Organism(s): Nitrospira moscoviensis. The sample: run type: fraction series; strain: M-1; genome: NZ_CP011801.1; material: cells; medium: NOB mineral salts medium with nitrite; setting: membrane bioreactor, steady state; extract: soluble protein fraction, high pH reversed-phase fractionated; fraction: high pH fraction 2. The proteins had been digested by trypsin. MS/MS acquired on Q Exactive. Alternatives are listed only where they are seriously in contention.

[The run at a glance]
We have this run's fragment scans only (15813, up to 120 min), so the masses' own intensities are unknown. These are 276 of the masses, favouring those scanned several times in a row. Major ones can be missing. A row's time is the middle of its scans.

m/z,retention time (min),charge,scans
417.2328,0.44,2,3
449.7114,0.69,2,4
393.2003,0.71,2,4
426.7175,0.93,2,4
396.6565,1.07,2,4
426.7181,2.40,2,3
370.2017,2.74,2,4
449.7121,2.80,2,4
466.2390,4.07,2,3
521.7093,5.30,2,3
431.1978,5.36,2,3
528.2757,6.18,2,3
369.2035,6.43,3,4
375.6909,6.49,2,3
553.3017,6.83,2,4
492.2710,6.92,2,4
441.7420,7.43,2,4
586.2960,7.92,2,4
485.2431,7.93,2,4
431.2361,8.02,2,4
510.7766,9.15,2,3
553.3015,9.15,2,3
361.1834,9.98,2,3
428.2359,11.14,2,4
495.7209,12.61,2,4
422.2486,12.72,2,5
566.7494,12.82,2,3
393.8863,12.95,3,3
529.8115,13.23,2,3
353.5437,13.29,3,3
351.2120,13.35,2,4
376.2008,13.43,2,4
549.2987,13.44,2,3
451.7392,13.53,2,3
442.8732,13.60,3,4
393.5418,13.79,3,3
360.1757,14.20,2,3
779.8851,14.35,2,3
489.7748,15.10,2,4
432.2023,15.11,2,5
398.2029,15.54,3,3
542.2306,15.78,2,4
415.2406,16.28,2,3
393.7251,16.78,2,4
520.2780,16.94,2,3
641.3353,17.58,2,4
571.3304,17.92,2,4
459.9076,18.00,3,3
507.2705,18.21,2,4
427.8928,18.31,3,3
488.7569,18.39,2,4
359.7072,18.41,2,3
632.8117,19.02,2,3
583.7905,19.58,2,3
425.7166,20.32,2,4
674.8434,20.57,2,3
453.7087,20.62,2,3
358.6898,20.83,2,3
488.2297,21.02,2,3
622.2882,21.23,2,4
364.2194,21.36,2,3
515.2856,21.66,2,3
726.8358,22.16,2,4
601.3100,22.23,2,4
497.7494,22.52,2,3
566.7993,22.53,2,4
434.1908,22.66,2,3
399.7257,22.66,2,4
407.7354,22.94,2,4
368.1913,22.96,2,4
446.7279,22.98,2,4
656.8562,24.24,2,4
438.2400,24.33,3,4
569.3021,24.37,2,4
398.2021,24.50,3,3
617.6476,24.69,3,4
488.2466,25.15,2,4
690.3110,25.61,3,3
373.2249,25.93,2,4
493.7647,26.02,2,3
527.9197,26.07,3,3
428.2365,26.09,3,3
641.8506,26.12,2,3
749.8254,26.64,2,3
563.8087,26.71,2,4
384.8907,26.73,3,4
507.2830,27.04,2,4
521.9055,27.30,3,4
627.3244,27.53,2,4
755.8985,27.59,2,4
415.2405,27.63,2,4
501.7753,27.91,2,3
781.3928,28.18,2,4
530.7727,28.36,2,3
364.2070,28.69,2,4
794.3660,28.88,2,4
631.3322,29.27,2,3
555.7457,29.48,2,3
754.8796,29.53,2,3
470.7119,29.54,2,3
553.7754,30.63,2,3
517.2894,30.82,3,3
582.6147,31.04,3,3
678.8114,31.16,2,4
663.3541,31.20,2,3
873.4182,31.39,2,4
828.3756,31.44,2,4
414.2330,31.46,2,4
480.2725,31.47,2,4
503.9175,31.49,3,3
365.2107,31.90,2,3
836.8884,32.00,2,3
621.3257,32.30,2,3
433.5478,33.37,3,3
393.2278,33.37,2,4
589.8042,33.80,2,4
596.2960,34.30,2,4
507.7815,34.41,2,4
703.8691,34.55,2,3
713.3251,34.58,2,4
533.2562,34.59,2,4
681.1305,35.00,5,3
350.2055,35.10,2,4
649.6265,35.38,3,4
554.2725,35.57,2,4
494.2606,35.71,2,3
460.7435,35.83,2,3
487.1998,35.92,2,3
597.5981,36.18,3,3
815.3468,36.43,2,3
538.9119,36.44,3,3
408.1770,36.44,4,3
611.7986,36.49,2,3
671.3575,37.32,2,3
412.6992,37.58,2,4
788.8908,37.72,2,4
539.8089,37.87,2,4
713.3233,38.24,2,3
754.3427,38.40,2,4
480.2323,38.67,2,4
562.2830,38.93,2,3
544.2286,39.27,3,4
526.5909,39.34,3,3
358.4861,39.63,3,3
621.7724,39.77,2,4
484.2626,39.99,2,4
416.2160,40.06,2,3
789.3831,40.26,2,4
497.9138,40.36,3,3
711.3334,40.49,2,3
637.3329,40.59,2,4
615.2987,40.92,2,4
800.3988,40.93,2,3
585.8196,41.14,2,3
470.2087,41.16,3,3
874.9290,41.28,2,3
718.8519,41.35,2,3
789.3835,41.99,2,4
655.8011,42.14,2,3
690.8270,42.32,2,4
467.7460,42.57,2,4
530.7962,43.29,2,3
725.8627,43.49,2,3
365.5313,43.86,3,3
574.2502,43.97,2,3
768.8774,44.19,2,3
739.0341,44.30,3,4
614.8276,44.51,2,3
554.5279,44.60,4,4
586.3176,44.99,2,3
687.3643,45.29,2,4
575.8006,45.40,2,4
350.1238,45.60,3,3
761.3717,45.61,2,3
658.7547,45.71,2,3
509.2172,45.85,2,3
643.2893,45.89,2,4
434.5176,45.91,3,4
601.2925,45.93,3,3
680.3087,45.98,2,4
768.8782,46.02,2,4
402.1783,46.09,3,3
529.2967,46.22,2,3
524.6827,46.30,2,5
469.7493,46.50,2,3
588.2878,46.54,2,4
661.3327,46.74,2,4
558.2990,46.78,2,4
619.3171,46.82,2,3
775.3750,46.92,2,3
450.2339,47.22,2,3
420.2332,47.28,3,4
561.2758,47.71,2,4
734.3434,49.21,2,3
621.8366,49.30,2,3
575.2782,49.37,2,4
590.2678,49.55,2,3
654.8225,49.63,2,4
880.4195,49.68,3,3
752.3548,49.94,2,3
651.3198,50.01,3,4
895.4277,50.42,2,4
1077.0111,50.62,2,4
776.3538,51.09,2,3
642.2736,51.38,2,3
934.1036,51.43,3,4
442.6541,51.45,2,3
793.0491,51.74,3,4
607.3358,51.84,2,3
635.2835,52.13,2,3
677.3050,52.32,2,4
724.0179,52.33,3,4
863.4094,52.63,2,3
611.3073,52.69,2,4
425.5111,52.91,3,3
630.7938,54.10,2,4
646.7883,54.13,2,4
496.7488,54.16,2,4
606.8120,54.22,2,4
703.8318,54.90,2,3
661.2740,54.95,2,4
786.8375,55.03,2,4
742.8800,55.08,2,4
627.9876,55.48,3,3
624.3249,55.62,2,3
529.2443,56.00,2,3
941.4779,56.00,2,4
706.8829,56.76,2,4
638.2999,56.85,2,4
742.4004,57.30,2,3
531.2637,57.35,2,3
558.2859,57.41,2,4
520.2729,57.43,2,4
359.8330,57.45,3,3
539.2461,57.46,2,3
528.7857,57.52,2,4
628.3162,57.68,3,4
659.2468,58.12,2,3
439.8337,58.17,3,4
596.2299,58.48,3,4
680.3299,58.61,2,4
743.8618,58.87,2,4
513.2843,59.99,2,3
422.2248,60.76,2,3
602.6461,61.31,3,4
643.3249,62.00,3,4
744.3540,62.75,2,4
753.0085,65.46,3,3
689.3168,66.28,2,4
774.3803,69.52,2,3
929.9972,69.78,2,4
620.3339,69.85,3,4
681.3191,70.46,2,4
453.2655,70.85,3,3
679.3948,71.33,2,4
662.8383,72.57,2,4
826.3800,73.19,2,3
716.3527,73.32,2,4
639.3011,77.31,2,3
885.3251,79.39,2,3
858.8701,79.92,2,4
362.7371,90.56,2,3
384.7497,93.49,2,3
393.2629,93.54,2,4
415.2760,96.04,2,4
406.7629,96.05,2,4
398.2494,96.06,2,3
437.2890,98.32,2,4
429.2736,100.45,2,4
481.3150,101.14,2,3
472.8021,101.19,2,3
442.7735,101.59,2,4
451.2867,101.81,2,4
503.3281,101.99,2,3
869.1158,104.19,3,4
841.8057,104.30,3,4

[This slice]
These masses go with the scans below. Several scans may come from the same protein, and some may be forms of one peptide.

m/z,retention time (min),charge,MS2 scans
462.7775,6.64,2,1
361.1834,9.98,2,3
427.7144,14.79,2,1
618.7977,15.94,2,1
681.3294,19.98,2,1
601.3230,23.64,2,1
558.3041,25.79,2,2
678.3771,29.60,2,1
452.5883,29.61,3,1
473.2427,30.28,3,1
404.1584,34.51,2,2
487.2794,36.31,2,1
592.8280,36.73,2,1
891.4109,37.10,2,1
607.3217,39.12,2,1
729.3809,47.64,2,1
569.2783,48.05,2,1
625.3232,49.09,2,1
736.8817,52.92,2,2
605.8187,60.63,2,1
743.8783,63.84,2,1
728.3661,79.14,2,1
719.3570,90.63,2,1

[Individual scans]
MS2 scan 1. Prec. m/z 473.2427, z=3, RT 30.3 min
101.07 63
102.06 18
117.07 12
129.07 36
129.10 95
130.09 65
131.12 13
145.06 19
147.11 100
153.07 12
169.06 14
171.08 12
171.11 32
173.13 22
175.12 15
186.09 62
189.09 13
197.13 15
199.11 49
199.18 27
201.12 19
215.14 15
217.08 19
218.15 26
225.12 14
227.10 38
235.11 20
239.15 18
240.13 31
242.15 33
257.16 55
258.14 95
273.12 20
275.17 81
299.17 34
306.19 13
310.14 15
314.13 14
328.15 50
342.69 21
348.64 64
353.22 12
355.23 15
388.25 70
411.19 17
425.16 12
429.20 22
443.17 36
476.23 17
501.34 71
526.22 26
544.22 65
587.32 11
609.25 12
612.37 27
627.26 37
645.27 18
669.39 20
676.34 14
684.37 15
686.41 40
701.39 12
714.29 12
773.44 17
Assignments: 147.11 [y1]; 275.17 [y2]; 388.25 [y3]; 501.34 [y4]; 686.41 [y6]; 199.11 [b2]; 328.15 [b3]; 429.20 [b4]; 544.22 [b5]; 645.27 [b6]; 129.10 [y1-H2O]; 130.09 [y1-NH3]; 257.16 [y2-H2O]; 258.14 [y2-NH3]; 612.37 [y5-NH3]; 669.39 [y6-NH3]; 310.14 [b3-H2O]; 411.19 [b4-H2O]; 526.22 [b5-H2O]; 627.26 [b6-H2O]; 714.29 [b7-H2O]; 171.11 [a2]; 117.07 [int SG-CO]; 145.06 [int SG]; 171.08 [int TS-H2O]; 186.09 [int GQ]; 189.09 [int TS]; 217.08 [int TD]; 227.10 [int PE]; 242.15 [int QL]; 273.12 [int SGQ]; 299.17 [int GQL]; 355.23 [int QLI]; 443.17 [int PETD]; 101.07 [immonium Q]; 102.06 [immonium E]
Sequence: TPETDTSGQLIQK
Certainty: fairly confident
Alternative assignments: PTETDTSGQLIQK (doubtful)
Two adjacent residues could be the other way round.

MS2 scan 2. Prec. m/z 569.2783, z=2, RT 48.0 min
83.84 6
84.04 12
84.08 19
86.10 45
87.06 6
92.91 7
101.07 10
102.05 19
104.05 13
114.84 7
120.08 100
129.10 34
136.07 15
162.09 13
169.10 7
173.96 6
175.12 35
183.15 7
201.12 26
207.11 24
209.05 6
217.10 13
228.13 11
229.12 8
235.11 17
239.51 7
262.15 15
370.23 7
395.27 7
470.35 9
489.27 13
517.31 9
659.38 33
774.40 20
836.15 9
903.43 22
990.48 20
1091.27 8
Assignments: 175.12 [y1]; 262.15 [y2]; 489.27 [y4]; 659.38 [y6]; 774.40 [y7]; 990.48 [y9]; 235.11 [b2]; 217.10 [b2-H2O]; 207.11 [a2]; 201.12 [int LS]; 228.13 [int IN]; 84.04 [immonium E-H2O]; 86.10 [immonium L/I]; 87.06 [immonium N]; 102.05 [immonium E]; 120.08 [immonium F]
Sequence: FSEDGINLSR
Certainty: confident

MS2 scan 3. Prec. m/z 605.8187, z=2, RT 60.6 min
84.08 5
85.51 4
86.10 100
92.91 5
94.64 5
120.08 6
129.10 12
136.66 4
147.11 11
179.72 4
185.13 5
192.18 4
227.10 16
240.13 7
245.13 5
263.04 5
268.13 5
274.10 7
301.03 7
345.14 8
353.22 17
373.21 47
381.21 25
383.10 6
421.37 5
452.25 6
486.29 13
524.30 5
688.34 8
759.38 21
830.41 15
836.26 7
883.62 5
Assignments: 147.11 [y1]; 373.21 [y3]; 486.29 [y4]; 688.34 [y6]; 759.38 [y7]; 268.13 [b3]; 381.21 [b4]; 452.25 [b5]; 129.10 [y1-H2O]; 240.13 [a3]; 353.22 [a4]; 185.13 [int LA]; 227.10 [int PE]; 274.10 [int ASD]; 345.14 [int AASD]; 84.08 [immonium K-NH3]; 86.10 [immonium L/I]
Sequence: (-17.03)-QGVLAASDLPEK
Certainty: confident

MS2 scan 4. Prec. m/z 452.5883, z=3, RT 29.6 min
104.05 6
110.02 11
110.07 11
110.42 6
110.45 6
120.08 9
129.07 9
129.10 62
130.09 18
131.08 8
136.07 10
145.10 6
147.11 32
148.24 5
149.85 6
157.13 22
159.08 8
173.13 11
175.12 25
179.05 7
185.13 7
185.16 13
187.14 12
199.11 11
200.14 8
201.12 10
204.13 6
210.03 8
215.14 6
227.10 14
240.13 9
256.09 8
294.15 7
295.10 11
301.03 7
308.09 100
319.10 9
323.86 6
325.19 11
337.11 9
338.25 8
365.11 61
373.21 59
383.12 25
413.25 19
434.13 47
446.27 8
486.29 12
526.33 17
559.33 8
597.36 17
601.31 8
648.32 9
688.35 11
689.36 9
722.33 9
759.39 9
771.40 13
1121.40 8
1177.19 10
Compared with scan 3, the neutral mass is about 145.12 Da heavier. Shared peaks include that scan's y1, y3, y4, y6 and y7. Shifted by that mass: that scan's b3 to 413.25 (b4 here), b4 to 526.33 (b5 here), b5 to 597.36 (b6 here).
Assignments: 147.11 [y1]; 373.21 [y3]; 486.29 [y4]; 601.31 [y5]; 688.35 [y6]; 759.39 [y7]; 413.25 [b4]; 526.33 [b5]; 597.36 [b6]; 129.10 [y1-H2O]; 130.09 [y1-NH3]; 240.13 [b2-NH3]; 120.08 [b2-H2O 2+]
Sequence: KQGVLAASDLPEK
Certainty: confident

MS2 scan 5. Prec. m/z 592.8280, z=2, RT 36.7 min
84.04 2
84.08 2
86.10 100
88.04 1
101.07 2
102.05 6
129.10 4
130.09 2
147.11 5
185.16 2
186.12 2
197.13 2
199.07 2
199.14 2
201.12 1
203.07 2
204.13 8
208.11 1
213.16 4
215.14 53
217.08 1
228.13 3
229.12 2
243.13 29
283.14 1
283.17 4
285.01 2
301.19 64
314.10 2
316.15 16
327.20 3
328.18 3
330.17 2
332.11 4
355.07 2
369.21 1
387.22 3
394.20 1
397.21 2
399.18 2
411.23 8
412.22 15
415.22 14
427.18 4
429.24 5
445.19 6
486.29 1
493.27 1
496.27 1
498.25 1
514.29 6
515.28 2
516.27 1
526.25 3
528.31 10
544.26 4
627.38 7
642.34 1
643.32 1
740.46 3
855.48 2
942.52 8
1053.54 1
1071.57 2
Assignments: 147.11 [y1]; 204.13 [y2]; 301.19 [y3]; 429.24 [y4]; 528.31 [y5]; 627.38 [y6]; 740.46 [y7]; 855.48 [y8]; 942.52 [y9]; 1071.57 [y10]; 243.13 [b2]; 330.17 [b3]; 445.19 [b4]; 129.10 [y1-H2O]; 130.09 [y1-NH3]; 186.12 [y2-H2O]; 283.17 [y3-H2O]; 411.23 [y4-H2O]; 412.22 [y4-NH3]; 427.18 [b4-H2O]; 215.14 [a2]; 185.16 [int LV-CO]; 199.07 [int ES-H2O]; 199.14 [int VV]; 201.12 [int DL-CO]; 203.07 [int SD]; 213.16 [int LV]; 217.08 [int ES]; 228.13 [int VQ]; 229.12 [int DL]; 283.14 [int QPG]; 314.10 [int ESD-H2O]; 316.15 [int SDL]; 327.20 [int VVQ]; 328.18 [int DLV]; 332.11 [int ESD]; 415.22 [int SDLV]; 84.04 [immonium E-H2O]; 84.08 [immonium K-NH3]; 86.10 [immonium L/I]; 88.04 [immonium D]; 101.07 [immonium Q]; 102.05 [immonium E]
Sequence: IESDLVVQPGK
Certainty: confident

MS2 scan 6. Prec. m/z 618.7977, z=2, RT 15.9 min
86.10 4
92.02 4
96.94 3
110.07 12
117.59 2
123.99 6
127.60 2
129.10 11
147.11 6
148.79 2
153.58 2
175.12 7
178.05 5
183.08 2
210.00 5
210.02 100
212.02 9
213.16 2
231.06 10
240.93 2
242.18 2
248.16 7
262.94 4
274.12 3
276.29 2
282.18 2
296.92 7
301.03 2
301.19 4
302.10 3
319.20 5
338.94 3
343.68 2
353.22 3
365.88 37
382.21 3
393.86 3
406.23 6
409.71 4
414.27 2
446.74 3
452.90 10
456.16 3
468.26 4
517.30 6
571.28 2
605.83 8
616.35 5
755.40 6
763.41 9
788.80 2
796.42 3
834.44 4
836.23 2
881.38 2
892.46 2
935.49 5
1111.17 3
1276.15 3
Assignments: 175.12 [y1]; 616.35 [y5]; 763.41 [y6]; 382.21 [y6 2+]; 834.44 [y7]; 935.49 [y8]; 468.26 [y8 2+]; 231.06 [b2]; 302.10 [b3]
Sequence: DDATAFNAQKR
Certainty: fairly confident

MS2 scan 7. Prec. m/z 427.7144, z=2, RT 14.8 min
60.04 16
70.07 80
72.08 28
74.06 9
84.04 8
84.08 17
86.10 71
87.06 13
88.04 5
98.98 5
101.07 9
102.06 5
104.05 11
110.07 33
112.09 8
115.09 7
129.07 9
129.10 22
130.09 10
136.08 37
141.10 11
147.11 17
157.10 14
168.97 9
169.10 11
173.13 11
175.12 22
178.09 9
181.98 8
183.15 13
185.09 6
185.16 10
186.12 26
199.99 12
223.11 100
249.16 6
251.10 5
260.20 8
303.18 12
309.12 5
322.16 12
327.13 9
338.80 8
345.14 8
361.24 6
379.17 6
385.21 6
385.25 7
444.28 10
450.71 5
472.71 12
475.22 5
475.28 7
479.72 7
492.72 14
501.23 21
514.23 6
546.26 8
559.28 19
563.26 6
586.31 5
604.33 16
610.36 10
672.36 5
Assignments: 147.11 [y1]; 260.20 [y2]; 361.24 [y3]; 475.28 [y4]; 604.33 [y5]; 251.10 [b2]; 129.10 [y1-H2O]; 130.09 [y1-NH3]; 586.31 [y5-H2O]; 60.04 [a1]; 223.11 [a2]; 327.13 [int ENT-H2O]; 345.14 [int ENT]; 74.06 [immonium T]; 84.04 [immonium E-H2O]; 84.08 [immonium K-NH3]; 86.10 [immonium L/I]; 87.06 [immonium N]; 102.06 [immonium E]; 136.08 [immonium Y]
Sequence: SYENTLK
Certainty: confident

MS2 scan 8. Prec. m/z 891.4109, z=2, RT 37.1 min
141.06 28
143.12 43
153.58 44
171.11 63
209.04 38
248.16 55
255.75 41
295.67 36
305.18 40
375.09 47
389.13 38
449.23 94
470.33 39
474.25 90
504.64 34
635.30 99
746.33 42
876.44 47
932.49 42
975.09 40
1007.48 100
Assignments: 305.18 [y3]; 449.23 [y5]; 635.30 [y7]; 876.44 [y9]; 1007.48 [y10]; 171.11 [b2]; 746.33 [y8-NH3]; 143.12 [a2]; 389.13 [int ADSD]
Sequence: VADSDSTVMIQGESGTGK
Certainty: fairly confident

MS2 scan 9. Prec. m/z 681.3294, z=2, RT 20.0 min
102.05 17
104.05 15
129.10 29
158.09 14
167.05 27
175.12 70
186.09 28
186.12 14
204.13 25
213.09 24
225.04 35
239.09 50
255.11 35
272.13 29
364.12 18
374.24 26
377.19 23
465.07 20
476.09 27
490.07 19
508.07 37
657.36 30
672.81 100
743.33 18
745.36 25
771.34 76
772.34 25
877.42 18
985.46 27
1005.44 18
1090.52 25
Assignments: 175.12 [y1]; 377.19 [y3]; 1090.52 [y10]; 272.13 [b2]; 743.33 [b7]; 985.46 [b9]; 158.09 [y1-NH3]; 255.11 [b2-NH3]; 672.81 [prec-NH3 2+]; 102.05 [immonium E]; 104.05 [immonium M]
Sequence: RDQAASNLEMAR
Certainty: fairly confident

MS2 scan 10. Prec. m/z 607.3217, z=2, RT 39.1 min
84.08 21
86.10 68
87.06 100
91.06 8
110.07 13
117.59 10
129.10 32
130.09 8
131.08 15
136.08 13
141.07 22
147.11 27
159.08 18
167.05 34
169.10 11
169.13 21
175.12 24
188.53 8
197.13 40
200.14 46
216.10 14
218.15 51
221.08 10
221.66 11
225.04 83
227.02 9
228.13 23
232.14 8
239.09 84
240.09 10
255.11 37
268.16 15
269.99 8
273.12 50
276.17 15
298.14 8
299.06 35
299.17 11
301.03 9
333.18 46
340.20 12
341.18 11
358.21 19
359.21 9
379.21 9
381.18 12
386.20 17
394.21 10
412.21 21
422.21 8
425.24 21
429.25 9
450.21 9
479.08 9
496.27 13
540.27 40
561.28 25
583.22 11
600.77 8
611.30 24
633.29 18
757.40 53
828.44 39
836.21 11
Assignments: 147.11 [y1]; 218.15 [y2]; 333.18 [y3]; 561.28 [y5]; 757.40 [y7]; 379.21 [y7 2+]; 828.44 [y8]; 159.08 [b2]; 273.12 [b3]; 386.20 [b4]; 129.10 [y1-H2O]; 130.09 [y1-NH3]; 200.14 [y2-H2O]; 141.07 [b2-H2O]; 255.11 [b3-H2O]; 131.08 [a2]; 358.21 [a4]; 268.16 [int APV]; 299.17 [int NIA]; 425.24 [int PVLD]; 540.27 [int PVLDN(+0.98)]; 611.30 [int PVLDN(+0.98)A]; 84.08 [immonium K-NH3]; 86.10 [immonium L/I]; 87.06 [immonium N]
Sequence: GTNIAPVLDN(+0.98)AK
Certainty: confident

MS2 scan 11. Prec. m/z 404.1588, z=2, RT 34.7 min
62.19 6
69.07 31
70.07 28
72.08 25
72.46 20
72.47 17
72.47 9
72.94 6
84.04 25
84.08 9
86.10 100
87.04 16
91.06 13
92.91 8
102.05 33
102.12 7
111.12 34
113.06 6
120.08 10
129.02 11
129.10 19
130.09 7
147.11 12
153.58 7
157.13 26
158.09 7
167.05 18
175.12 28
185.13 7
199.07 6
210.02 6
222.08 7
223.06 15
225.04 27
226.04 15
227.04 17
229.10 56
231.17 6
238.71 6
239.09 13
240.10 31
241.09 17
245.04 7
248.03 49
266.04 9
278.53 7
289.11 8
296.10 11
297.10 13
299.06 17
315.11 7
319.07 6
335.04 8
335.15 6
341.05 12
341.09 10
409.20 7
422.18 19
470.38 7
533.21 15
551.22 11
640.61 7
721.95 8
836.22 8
Assignments: none made
Sequence: unidentified

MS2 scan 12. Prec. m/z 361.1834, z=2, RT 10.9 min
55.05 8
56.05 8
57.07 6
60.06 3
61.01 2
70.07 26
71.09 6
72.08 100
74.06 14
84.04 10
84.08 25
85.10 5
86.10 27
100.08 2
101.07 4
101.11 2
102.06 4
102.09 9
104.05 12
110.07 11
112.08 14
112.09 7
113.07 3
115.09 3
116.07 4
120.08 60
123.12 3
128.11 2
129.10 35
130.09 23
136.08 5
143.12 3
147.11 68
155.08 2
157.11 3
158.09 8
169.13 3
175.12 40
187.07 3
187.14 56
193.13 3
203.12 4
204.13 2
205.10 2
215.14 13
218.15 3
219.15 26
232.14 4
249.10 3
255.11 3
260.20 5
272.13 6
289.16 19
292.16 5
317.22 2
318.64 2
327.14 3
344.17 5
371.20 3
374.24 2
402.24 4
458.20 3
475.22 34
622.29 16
Assignments: 175.12 [y1]; 232.14 [y2]; 475.22 [y5]; 622.29 [y6]; 157.11 [y1-H2O]; 158.09 [y1-NH3]; 458.20 [y5-NH3]; 219.15 [a2]; 72.08 [immonium V]; 112.09 [immonium R-NH3]; 120.08 [immonium F]
Sequence: VFGDAGR
Certainty: fairly confident

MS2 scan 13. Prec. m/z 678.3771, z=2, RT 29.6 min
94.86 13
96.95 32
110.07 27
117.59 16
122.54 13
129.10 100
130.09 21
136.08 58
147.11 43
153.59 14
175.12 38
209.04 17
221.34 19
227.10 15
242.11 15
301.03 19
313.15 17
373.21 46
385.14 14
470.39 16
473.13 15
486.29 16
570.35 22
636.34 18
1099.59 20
The same neutral mass as scan 4, at another charge and at about the same time. The peaks in common include scan 4's y1, y3 and y4.
Assignments: 147.11 [y1]; 373.21 [y3]; 486.29 [y4]; 1099.59 [y11]; 129.10 [y1-H2O]; 130.09 [y1-NH3]
Sequence: KQGVLAASDLPEK
Certainty: fairly confident

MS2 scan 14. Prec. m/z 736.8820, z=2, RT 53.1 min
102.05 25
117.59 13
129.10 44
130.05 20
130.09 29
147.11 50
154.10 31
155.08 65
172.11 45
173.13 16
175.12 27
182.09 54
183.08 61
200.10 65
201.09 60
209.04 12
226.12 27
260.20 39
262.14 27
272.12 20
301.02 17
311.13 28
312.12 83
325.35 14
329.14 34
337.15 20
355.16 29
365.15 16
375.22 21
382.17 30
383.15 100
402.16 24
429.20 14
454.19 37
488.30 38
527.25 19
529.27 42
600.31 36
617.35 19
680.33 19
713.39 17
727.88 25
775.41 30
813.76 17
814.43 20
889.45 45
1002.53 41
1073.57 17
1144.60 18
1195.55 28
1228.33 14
Assignments: 147.11 [y1]; 260.20 [y2]; 375.22 [y3]; 488.30 [y4]; 617.35 [y5]; 775.41 [y7]; 889.45 [y8]; 1002.53 [y9]; 1073.57 [y10]; 1144.60 [y11]; 200.10 [b2]; 329.14 [b3]; 129.10 [y1-H2O]; 130.09 [y1-NH3]; 182.09 [b2-H2O]; 183.08 [b2-NH3]; 311.13 [b3-H2O]; 312.12 [b3-NH3]; 382.17 [b4-H2O]; 383.15 [b4-NH3]; 454.19 [b5-NH3]; 680.33 [b7-H2O]; 1195.55 [b12-H2O]; 172.11 [a2]; 727.88 [prec-H2O 2+]; 201.09 [int AE]; 272.12 [int AEA]; 402.16 [int NSAE]; 429.20 [int AELD]; 102.05 [immonium E]
Sequence: QAEAALNSAELDLK
Certainty: confident

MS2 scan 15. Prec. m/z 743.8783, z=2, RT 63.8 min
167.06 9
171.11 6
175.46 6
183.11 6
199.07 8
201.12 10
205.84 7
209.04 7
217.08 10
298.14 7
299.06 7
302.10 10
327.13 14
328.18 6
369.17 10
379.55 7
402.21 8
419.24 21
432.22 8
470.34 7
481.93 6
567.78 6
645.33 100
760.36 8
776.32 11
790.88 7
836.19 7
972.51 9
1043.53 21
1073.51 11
Assignments: 419.24 [y3]; 645.33 [y5]; 760.36 [y6]; 972.51 [y8]; 1043.53 [y9]; 402.21 [y3-NH3]; 327.13 [b4-H2O]; 171.11 [int VA]; 183.11 [int TV-H2O]; 199.07 [int DT-H2O]; 201.12 [int TV]; 217.08 [int DT]; 328.18 [int VID]
Sequence: AGDTVAVIDPEPFR
Certainty: fairly confident

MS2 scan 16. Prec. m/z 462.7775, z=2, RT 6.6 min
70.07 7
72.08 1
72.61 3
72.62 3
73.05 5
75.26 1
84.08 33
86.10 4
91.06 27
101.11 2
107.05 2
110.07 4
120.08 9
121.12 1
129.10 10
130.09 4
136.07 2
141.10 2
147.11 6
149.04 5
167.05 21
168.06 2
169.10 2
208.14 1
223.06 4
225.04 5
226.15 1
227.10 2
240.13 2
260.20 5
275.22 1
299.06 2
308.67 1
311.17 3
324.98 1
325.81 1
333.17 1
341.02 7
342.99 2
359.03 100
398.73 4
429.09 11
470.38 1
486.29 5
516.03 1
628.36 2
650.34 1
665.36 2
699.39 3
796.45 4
Assignments: 147.11 [y1]; 260.20 [y2]; 486.29 [y4]; 628.36 [y6]; 699.39 [y7]; 796.45 [y8]; 398.73 [y8 2+]; 226.15 [b2]; 665.36 [b7]; 129.10 [y1-H2O]; 130.09 [y1-NH3]; 208.14 [b2-H2O]; 101.11 [a1]; 70.07 [immonium P]; 84.08 [immonium K-NH3]; 86.10 [immonium L/I]
Sequence: KPAAAPELK
Certainty: confident

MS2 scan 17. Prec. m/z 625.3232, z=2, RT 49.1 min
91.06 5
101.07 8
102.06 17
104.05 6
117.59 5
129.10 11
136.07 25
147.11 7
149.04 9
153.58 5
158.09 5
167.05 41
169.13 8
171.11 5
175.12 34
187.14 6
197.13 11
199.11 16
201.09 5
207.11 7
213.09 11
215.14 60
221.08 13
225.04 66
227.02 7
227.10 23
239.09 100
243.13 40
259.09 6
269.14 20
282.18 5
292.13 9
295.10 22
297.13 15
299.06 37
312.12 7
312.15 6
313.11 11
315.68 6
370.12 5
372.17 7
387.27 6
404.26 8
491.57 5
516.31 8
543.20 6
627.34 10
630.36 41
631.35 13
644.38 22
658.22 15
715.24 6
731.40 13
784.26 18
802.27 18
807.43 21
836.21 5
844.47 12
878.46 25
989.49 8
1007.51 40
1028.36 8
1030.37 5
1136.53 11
Assignments: 175.12 [y1]; 387.27 [y3]; 516.31 [y4]; 644.38 [y5]; 807.43 [y6]; 878.46 [y7]; 1007.51 [y8]; 243.13 [b2]; 372.17 [b3]; 158.09 [y1-NH3]; 627.34 [y5-NH3]; 989.49 [y8-H2O]; 215.14 [a2]; 101.07 [immonium Q]; 102.06 [immonium E]; 136.07 [immonium Y]
Sequence: IEEAYQEVLR
Certainty: confident

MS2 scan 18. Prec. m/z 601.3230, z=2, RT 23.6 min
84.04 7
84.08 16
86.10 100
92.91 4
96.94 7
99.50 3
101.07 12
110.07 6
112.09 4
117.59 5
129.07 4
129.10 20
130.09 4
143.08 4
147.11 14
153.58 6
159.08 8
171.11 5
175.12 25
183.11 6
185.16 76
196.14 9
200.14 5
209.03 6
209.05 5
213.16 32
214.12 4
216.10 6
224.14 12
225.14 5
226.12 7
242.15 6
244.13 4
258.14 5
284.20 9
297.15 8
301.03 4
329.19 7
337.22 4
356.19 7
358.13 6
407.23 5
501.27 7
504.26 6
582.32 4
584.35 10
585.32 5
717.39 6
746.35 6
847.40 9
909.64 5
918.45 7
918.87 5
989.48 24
Assignments: 147.11 [y1]; 504.26 [y4]; 847.40 [y7]; 918.45 [y8]; 989.48 [y9]; 213.16 [b2]; 284.20 [b3]; 129.10 [y1-H2O]; 130.09 [y1-NH3]; 258.14 [y2-H2O]; 337.22 [b4-H2O]; 185.16 [a2]; 143.08 [int AA]; 171.11 [int VA]; 216.10 [int TN]; 226.12 [int AAT-H2O]; 242.15 [int VAA]; 244.13 [int AAT]; 358.13 [int NQD]; 84.04 [immonium E-H2O]; 84.08 [immonium K-NH3]; 86.10 [immonium L/I]; 101.07 [immonium Q]
Sequence: IVAATNQDLEK
Certainty: confident

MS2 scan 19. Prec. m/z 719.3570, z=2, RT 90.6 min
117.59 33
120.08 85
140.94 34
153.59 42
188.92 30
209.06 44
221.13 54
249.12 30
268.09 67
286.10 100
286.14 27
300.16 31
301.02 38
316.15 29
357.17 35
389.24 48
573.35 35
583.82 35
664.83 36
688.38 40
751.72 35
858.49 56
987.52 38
Assignments: 389.24 [y3]; 573.35 [y5]; 688.38 [y6]; 858.49 [y8]; 286.10 [b3-H2O]; 221.13 [int TF-CO]; 249.12 [int TF]; 300.16 [int EAV]; 357.17 [int AVDA]; 120.08 [immonium F]
Sequence: DSTFEAVDALLEK
Certainty: fairly confident

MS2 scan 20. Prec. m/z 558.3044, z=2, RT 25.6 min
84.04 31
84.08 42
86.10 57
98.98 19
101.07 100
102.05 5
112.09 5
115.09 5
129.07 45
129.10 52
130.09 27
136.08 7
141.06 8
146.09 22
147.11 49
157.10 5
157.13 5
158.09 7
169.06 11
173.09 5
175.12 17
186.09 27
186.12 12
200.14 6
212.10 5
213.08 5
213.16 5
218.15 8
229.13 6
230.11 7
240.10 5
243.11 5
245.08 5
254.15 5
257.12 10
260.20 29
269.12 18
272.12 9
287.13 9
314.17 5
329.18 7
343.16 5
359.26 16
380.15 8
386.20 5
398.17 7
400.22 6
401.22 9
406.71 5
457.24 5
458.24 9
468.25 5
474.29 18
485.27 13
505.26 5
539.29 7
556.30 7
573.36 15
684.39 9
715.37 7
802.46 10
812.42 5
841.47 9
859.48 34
Assignments: 147.11 [y1]; 260.20 [y2]; 359.26 [y3]; 474.29 [y4]; 573.36 [y5]; 802.46 [y7]; 859.48 [y8]; 129.07 [b2]; 257.12 [b3]; 129.10 [y1-H2O]; 130.09 [y1-NH3]; 684.39 [y6-NH3]; 841.47 [y8-H2O]; 485.27 [y9-H2O 2+]; 240.10 [b3-NH3]; 398.17 [b5-NH3]; 101.07 [a2]; 229.13 [a3]; 158.09 [int GQ-CO]; 186.09 [int GQ]; 212.10 [int TQ-H2O]; 213.16 [int VL]; 230.11 [int TQ]; 243.11 [int GQG]; 269.12 [int QGT-H2O]; 287.13 [int QGT]; 329.18 [int TQV]; 343.16 [int QVD]; 386.20 [int GTQV]; 84.04 [immonium Q-NH3]; 84.08 [immonium K-NH3]; 86.10 [immonium L/I]
Sequence: AGQGTQVDVLK
Certainty: confident

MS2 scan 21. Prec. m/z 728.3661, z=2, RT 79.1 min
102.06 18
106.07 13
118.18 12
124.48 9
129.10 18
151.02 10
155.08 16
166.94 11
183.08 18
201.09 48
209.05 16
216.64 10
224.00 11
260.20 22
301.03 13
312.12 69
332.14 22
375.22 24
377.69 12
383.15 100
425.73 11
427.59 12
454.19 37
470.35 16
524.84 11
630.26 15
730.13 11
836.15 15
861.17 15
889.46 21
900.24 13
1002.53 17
Against scan 14, this peptide measures about 17.03 Da lighter. The peaks in common include that scan's y2, y3, y8 and y9. Moved by the same mass: scan 14's b2 to 183.08, b3 to 312.12.
Assignments: 260.20 [y2]; 375.22 [y3]; 889.46 [y8]; 1002.53 [y9]; 183.08 [b2]; 312.12 [b3]; 383.15 [b4]; 454.19 [b5]; 129.10 [y1-H2O]; 155.08 [a2]; 201.09 [int AE]; 102.06 [immonium E]
Sequence: (-17.03)-QAEAALNSAELDLK
Certainty: confident

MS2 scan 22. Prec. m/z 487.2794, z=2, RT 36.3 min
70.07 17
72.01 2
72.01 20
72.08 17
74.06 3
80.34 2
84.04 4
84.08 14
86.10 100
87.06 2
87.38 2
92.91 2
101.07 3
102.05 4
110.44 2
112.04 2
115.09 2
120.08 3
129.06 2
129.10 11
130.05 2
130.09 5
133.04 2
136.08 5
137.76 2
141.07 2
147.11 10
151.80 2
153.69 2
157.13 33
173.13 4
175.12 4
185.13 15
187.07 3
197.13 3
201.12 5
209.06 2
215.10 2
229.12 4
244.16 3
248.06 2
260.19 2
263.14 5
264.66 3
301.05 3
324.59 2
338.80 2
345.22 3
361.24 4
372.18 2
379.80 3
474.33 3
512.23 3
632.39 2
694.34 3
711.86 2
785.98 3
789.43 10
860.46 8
Assignments: 147.11 [y1]; 260.19 [y2]; 361.24 [y3]; 474.33 [y4]; 789.43 [y7]; 860.46 [y8]; 185.13 [b2]; 129.10 [y1-H2O]; 130.09 [y1-NH3]; 157.13 [a2]; 101.07 [int AG-CO]; 129.06 [int AG]; 187.07 [int GE]; 74.06 [immonium T]; 84.04 [immonium E-H2O]; 84.08 [immonium K-NH3]; 86.10 [immonium L/I]; 102.05 [immonium E]
Sequence: LAGEELTIK
Certainty: confident

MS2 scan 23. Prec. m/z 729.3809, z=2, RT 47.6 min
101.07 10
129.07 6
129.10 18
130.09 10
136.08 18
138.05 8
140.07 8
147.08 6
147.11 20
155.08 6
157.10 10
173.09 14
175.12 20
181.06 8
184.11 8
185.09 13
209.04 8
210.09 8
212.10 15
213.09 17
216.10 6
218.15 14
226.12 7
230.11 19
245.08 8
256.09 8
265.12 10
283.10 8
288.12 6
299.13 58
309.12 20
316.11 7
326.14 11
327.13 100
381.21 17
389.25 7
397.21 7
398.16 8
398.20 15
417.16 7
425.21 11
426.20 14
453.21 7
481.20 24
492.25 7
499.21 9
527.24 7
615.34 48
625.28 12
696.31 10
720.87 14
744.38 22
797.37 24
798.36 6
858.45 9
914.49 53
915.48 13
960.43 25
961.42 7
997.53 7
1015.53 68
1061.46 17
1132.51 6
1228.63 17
Assignments: 175.12 [y1]; 389.25 [y3]; 615.34 [y5]; 744.38 [y6]; 914.49 [y8]; 1015.53 [y9]; 230.11 [b2]; 997.53 [y9-H2O]; 212.10 [b2-H2O]; 213.09 [b2-NH3]; 326.14 [b3-H2O]; 327.13 [b3-NH3]; 425.21 [b4-H2O]; 426.20 [b4-NH3]; 527.24 [b5-NH3]; 101.07 [a1]; 720.87 [prec-NH3 2+]; 216.10 [int TN]
Sequence: QTNVTGLEPETLR
Certainty: confident

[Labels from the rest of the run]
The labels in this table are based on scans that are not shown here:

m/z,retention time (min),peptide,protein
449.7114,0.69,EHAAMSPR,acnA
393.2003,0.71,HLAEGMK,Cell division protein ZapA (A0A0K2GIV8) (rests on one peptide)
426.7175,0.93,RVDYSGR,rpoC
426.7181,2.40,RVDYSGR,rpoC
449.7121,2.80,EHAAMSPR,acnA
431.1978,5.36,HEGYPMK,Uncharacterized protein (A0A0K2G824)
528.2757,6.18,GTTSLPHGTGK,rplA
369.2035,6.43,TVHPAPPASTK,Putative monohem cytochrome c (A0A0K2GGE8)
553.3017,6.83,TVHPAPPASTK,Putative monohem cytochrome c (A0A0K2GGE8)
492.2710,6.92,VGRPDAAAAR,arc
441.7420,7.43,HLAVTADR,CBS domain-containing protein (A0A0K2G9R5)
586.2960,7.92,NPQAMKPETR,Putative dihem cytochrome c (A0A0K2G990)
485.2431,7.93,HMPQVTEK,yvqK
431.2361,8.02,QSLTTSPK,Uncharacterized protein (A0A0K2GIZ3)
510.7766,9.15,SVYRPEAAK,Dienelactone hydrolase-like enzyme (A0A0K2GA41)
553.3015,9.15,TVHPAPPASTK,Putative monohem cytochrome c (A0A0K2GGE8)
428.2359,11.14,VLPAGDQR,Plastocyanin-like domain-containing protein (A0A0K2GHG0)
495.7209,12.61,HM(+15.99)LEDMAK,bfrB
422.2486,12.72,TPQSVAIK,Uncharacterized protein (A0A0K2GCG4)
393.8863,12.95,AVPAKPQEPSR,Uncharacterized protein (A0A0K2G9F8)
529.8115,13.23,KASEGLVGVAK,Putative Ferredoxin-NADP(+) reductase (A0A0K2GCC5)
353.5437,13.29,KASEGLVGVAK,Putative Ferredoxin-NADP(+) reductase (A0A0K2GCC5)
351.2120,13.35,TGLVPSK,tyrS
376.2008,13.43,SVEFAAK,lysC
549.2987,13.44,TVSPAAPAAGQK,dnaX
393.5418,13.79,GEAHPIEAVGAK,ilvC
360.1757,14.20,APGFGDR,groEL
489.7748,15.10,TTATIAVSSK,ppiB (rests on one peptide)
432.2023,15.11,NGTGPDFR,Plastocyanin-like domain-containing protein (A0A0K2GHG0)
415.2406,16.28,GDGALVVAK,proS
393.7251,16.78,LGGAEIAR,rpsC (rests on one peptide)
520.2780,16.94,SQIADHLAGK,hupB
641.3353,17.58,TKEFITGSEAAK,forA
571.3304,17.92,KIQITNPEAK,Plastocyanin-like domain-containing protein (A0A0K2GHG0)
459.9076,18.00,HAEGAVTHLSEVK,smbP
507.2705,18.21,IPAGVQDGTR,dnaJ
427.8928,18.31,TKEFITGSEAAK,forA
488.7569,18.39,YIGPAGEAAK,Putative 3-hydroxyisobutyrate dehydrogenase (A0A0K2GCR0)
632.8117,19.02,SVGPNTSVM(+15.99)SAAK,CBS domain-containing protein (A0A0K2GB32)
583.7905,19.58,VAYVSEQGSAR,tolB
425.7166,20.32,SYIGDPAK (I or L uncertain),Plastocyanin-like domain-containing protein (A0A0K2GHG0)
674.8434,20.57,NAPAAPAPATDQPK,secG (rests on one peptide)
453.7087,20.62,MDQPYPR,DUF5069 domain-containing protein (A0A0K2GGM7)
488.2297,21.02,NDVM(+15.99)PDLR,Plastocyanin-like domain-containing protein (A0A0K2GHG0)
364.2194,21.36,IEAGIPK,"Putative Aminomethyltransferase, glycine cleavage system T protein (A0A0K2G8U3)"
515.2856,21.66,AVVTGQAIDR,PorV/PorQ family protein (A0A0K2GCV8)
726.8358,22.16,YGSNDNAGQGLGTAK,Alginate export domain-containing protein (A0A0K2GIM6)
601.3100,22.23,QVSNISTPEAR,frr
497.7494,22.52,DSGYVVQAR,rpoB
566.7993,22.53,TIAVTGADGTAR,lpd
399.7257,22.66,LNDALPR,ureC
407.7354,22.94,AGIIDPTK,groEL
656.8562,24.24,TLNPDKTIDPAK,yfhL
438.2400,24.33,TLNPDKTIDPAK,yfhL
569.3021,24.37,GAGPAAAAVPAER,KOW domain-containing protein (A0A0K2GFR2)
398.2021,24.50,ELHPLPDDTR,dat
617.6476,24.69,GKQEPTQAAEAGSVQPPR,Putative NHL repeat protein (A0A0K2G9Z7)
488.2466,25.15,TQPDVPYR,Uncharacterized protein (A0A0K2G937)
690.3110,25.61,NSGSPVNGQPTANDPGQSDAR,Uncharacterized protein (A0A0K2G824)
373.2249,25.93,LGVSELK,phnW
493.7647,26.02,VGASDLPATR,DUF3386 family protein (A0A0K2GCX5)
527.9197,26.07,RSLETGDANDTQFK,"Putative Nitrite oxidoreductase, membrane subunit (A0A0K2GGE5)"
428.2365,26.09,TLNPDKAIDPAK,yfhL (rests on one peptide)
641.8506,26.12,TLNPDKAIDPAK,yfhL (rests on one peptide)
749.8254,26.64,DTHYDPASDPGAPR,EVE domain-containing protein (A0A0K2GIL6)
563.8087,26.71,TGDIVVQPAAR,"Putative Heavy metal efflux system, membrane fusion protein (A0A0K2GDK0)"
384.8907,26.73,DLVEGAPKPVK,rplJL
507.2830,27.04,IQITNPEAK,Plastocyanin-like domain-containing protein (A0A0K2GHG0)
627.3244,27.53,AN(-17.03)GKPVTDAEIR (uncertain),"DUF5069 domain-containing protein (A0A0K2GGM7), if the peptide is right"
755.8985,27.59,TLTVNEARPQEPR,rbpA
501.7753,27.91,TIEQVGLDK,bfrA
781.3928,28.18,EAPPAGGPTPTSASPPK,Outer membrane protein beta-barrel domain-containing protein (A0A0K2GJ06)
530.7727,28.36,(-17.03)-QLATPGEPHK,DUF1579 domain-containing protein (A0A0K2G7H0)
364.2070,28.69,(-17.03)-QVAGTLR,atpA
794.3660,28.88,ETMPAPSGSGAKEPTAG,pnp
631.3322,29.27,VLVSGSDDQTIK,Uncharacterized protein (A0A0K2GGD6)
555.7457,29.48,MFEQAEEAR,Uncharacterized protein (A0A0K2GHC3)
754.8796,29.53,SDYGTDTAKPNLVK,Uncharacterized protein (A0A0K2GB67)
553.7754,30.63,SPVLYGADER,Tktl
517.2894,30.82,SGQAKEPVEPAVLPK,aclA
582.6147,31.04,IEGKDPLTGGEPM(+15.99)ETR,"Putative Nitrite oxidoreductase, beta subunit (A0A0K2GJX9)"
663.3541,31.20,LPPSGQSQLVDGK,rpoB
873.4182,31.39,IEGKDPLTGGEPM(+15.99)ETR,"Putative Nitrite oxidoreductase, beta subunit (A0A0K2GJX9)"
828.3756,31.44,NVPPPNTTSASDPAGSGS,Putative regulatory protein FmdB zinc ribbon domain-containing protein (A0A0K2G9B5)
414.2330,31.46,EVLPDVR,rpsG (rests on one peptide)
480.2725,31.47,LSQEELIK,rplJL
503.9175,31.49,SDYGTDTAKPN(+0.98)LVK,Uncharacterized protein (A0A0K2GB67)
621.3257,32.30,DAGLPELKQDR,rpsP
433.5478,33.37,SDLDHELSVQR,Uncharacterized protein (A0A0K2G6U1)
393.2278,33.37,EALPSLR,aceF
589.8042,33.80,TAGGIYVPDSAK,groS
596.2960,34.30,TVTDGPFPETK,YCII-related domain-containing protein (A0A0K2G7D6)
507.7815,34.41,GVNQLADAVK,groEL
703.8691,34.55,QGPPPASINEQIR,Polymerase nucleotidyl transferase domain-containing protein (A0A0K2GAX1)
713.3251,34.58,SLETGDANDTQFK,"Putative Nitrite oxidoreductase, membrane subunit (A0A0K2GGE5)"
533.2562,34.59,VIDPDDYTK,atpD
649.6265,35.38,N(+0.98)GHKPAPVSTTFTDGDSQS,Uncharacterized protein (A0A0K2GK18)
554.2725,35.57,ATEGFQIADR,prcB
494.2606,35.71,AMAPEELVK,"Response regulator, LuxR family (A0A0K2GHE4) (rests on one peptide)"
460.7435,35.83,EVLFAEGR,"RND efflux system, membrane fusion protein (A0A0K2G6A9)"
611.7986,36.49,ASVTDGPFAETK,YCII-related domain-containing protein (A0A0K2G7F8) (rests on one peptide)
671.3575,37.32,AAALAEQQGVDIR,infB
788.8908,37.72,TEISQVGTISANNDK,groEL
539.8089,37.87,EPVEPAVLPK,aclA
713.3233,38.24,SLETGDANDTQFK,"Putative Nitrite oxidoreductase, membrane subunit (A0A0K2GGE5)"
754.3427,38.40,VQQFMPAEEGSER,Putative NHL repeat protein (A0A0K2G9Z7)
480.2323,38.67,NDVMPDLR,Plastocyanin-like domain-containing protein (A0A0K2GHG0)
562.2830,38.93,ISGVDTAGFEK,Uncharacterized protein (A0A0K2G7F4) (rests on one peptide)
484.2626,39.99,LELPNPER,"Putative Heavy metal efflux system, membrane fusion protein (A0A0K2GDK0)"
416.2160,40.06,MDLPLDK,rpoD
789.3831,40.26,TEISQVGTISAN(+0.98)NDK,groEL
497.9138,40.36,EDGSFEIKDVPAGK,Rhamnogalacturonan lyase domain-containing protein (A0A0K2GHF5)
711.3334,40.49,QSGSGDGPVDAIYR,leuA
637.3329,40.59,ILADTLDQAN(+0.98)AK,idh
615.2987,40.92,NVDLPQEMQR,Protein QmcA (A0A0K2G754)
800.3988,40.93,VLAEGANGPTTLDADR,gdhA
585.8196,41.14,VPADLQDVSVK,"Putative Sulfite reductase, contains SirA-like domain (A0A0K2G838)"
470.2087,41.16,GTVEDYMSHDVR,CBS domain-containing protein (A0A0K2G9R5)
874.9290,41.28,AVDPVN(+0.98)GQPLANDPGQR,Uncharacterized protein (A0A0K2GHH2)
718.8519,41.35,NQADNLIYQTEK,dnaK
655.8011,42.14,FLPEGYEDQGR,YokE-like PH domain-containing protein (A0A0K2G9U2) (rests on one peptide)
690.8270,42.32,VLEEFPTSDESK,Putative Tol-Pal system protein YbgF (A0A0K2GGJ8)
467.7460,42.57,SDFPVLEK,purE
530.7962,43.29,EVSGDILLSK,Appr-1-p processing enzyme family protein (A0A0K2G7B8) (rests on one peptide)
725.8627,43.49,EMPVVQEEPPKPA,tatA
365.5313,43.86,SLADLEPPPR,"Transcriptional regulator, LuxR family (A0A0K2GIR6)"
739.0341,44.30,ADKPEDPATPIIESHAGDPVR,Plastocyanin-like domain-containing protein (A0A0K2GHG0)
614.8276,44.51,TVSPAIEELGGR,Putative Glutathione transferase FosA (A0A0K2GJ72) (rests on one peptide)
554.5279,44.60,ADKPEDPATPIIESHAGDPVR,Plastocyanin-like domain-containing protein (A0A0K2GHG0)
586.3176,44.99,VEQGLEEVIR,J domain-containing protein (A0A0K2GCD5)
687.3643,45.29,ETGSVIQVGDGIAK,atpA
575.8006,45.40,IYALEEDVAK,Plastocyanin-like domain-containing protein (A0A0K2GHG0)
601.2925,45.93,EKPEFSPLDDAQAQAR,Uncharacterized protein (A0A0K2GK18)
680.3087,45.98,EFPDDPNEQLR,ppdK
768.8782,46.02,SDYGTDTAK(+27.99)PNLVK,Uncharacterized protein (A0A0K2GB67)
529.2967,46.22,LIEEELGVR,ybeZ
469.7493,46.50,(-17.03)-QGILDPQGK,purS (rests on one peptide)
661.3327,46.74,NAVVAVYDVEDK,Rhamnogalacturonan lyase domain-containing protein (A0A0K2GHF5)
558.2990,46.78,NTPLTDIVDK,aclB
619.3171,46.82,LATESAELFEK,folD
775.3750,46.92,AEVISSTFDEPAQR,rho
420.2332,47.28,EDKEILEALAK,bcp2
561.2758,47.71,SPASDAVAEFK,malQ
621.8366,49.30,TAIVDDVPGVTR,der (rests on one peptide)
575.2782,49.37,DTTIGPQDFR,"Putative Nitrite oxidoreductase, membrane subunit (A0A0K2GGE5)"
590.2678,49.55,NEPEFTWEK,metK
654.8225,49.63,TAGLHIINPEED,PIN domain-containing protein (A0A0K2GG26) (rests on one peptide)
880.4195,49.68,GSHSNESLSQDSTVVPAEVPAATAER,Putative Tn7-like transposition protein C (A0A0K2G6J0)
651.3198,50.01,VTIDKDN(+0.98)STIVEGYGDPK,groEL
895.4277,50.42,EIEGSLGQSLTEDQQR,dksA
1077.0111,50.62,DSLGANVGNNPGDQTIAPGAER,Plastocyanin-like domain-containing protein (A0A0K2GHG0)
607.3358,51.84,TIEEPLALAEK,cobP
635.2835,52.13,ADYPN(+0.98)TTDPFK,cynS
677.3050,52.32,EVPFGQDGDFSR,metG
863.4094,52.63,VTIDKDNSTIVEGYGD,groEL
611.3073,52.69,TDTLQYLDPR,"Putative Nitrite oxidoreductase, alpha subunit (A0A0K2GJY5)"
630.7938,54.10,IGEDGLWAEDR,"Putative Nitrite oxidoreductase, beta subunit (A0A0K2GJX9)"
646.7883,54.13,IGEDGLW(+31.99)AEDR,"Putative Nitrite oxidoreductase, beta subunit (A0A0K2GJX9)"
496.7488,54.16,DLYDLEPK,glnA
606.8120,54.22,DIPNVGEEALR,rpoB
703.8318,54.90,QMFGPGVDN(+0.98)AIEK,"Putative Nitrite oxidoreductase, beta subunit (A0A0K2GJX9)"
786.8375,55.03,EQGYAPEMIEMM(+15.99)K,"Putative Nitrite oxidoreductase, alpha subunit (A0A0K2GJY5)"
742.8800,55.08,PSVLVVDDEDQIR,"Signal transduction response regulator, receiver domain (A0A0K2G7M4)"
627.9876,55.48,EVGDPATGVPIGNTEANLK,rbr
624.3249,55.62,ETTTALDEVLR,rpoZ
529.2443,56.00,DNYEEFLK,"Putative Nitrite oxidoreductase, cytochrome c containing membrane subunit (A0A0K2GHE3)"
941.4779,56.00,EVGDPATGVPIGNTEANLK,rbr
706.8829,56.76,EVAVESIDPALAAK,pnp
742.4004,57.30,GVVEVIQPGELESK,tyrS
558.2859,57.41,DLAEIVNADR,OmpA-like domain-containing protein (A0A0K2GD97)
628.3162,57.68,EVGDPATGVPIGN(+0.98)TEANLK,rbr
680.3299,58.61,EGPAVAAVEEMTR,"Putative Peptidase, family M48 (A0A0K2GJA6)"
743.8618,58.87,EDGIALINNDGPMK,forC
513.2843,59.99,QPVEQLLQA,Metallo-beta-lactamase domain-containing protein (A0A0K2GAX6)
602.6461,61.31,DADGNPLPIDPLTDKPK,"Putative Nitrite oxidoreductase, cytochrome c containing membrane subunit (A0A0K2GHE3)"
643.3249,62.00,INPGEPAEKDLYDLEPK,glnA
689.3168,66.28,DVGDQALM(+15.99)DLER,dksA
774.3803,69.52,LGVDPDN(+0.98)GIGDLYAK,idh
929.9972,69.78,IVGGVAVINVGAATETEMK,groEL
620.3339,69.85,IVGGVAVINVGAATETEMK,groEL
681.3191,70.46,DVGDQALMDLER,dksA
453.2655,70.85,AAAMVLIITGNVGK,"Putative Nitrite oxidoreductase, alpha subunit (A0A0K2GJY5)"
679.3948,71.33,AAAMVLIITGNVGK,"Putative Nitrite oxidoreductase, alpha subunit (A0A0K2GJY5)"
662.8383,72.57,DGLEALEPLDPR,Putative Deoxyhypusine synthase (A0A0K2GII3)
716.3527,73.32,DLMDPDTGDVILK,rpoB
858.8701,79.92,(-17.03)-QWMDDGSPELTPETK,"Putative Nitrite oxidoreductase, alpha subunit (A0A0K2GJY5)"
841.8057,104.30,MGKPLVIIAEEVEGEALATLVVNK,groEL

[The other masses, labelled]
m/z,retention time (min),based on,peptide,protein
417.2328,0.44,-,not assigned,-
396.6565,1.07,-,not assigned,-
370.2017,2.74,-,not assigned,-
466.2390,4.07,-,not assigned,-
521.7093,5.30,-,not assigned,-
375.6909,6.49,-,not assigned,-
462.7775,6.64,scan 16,KPAAAPELK,atoC
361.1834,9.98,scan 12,VFGDAGR,Endoribonuclease L-PSP/chorismate mutase-like domain-containing protein (A0A0K2GD66)
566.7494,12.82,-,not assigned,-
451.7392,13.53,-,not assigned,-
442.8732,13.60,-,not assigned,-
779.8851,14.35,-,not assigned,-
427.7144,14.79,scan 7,SYENTLK,Endoribonuclease L-PSP/chorismate mutase-like domain-containing protein (A0A0K2GD66)
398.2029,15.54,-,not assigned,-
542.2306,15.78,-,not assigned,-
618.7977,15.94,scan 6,DDATAFNAQKR,purC
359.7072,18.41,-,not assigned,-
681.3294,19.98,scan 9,RDQAASNLEMAR,macA
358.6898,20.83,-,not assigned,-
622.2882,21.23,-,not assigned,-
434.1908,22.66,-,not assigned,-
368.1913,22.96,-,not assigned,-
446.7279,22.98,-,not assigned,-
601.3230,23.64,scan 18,IVAATNQDLEK,atoC
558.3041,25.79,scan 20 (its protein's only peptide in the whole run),AGQGTQVDVLK,Putative heavy metal efflux pump protein CzcC (A0A0K2GFD8) (rests on one peptide)
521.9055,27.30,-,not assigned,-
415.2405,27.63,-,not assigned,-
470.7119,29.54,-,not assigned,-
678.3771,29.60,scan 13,KQGVLAASDLPEK,atoC
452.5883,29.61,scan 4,KQGVLAASDLPEK,atoC
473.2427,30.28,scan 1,TPETDTSGQLIQK,moaB
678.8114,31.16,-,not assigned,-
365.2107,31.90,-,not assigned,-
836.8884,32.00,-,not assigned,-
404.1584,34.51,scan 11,not assigned,-
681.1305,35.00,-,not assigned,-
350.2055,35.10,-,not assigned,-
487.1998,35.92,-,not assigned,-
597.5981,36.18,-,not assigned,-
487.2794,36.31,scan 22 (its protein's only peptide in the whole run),LAGEELTIK,hypA (rests on one peptide)
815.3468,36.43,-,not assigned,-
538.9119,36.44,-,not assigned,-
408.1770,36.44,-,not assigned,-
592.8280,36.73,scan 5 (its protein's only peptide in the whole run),IESDLVVQPGK,PilZ domain-containing protein (A0A0K2GCM3) (rests on one peptide)
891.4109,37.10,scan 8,VADSDSTVMIQGESGTGK,atoC
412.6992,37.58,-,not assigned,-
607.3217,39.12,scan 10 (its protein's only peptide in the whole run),GTNIAPVLDN(+0.98)AK,metF (rests on one peptide)
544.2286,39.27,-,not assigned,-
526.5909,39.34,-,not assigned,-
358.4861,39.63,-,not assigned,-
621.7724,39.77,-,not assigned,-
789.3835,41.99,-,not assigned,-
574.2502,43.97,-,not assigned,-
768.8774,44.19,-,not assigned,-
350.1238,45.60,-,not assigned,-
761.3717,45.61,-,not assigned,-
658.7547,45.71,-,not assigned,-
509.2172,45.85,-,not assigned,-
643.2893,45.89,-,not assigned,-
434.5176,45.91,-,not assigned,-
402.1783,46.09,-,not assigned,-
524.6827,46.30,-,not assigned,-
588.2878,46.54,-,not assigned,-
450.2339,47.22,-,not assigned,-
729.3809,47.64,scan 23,QTNVTGLEPETLR,atoC
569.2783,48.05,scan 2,FSEDGINLSR,atoC
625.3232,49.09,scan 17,IEEAYQEVLR,purC
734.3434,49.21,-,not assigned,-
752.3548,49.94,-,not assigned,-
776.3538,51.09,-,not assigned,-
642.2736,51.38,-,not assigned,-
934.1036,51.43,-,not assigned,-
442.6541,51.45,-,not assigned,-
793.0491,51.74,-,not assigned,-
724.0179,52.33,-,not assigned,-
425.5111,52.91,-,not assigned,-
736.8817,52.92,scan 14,QAEAALNSAELDLK,macA
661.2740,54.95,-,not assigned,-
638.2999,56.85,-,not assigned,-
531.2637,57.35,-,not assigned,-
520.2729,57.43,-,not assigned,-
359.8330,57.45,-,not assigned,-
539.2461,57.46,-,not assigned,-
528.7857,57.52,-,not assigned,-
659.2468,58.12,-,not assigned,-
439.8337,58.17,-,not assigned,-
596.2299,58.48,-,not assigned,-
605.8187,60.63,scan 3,(-17.03)-QGVLAASDLPEK,atoC
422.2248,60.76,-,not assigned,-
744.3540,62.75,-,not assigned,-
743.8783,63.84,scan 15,AGDTVAVIDPEPFR,macA
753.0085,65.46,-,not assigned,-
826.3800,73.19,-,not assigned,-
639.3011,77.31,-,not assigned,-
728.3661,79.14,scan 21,(-17.03)-QAEAALNSAELDLK,macA
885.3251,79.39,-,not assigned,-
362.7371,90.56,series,"likely a PEG-type polymer or detergent, in a series 44.026 Da apart in neutral mass",-
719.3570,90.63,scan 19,DSTFEAVDALLEK,moaB
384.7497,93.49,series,"likely a PEG-type polymer or detergent, in a series 44.026 Da apart in neutral mass",-
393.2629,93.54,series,"likely a PEG-type polymer or detergent, in a series 44.026 Da apart in neutral mass",-
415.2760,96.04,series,"likely a PEG-type polymer or detergent, in a series 44.026 Da apart in neutral mass",-
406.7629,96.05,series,"likely a PEG-type polymer or detergent, in a series 44.026 Da apart in neutral mass",-
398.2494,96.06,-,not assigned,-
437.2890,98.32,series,"likely a PEG-type polymer or detergent, in a series 44.026 Da apart in neutral mass",-
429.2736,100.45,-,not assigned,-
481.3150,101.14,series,"likely a PEG-type polymer or detergent, in a series 44.026 Da apart in neutral mass",-
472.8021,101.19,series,"likely a PEG-type polymer or detergent, in a series 44.026 Da apart in neutral mass",-
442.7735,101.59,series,"likely a PEG-type polymer or detergent, in a series 44.026 Da apart in neutral mass",-
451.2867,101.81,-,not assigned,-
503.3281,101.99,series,"likely a PEG-type polymer or detergent, in a series 44.026 Da apart in neutral mass",-
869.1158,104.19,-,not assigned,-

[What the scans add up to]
- Scans 1 and 19: 2 peptides of Molybdenum cofactor biosynthesis protein B (moaB, A0A0K2GB33). These scans cover residues 29-41 and 91-103 of its 170 residues.
- Scans 2, 3, 4, 8, 13, 16, 18 and 23: 7 peptides of Acetoacetate metabolism regulatory protein AtoC (atoC, A0A0K2GCK2). These scans cover residues 161-178, 280-290, 338-350, 376-388, 392-400 and 406-415 of its 470 residues.
- Scans 6 and 17: 2 peptides of Phosphoribosylaminoimidazole-succinocarboxamide synthase (purC, A0A0K2G9W0). These scans cover residues 31-41 and 222-231 of its 235 residues.
- Scans 7 and 12: 2 peptides of Endoribonuclease L-PSP/chorismate mutase-like domain-containing protein (NITMOv2_2482, A0A0K2GD66). These scans cover residues 2-8 and 120-126 of its 153 residues.
- Scans 9, 14, 15 and 21: 3 peptides of Putative Efflux transporter, RND family, MFP subunit, Macrolide-specific efflux protein (macA, A0A0K2G941). These scans cover residues 82-95, 98-109 and 166-179 of its 415 residues.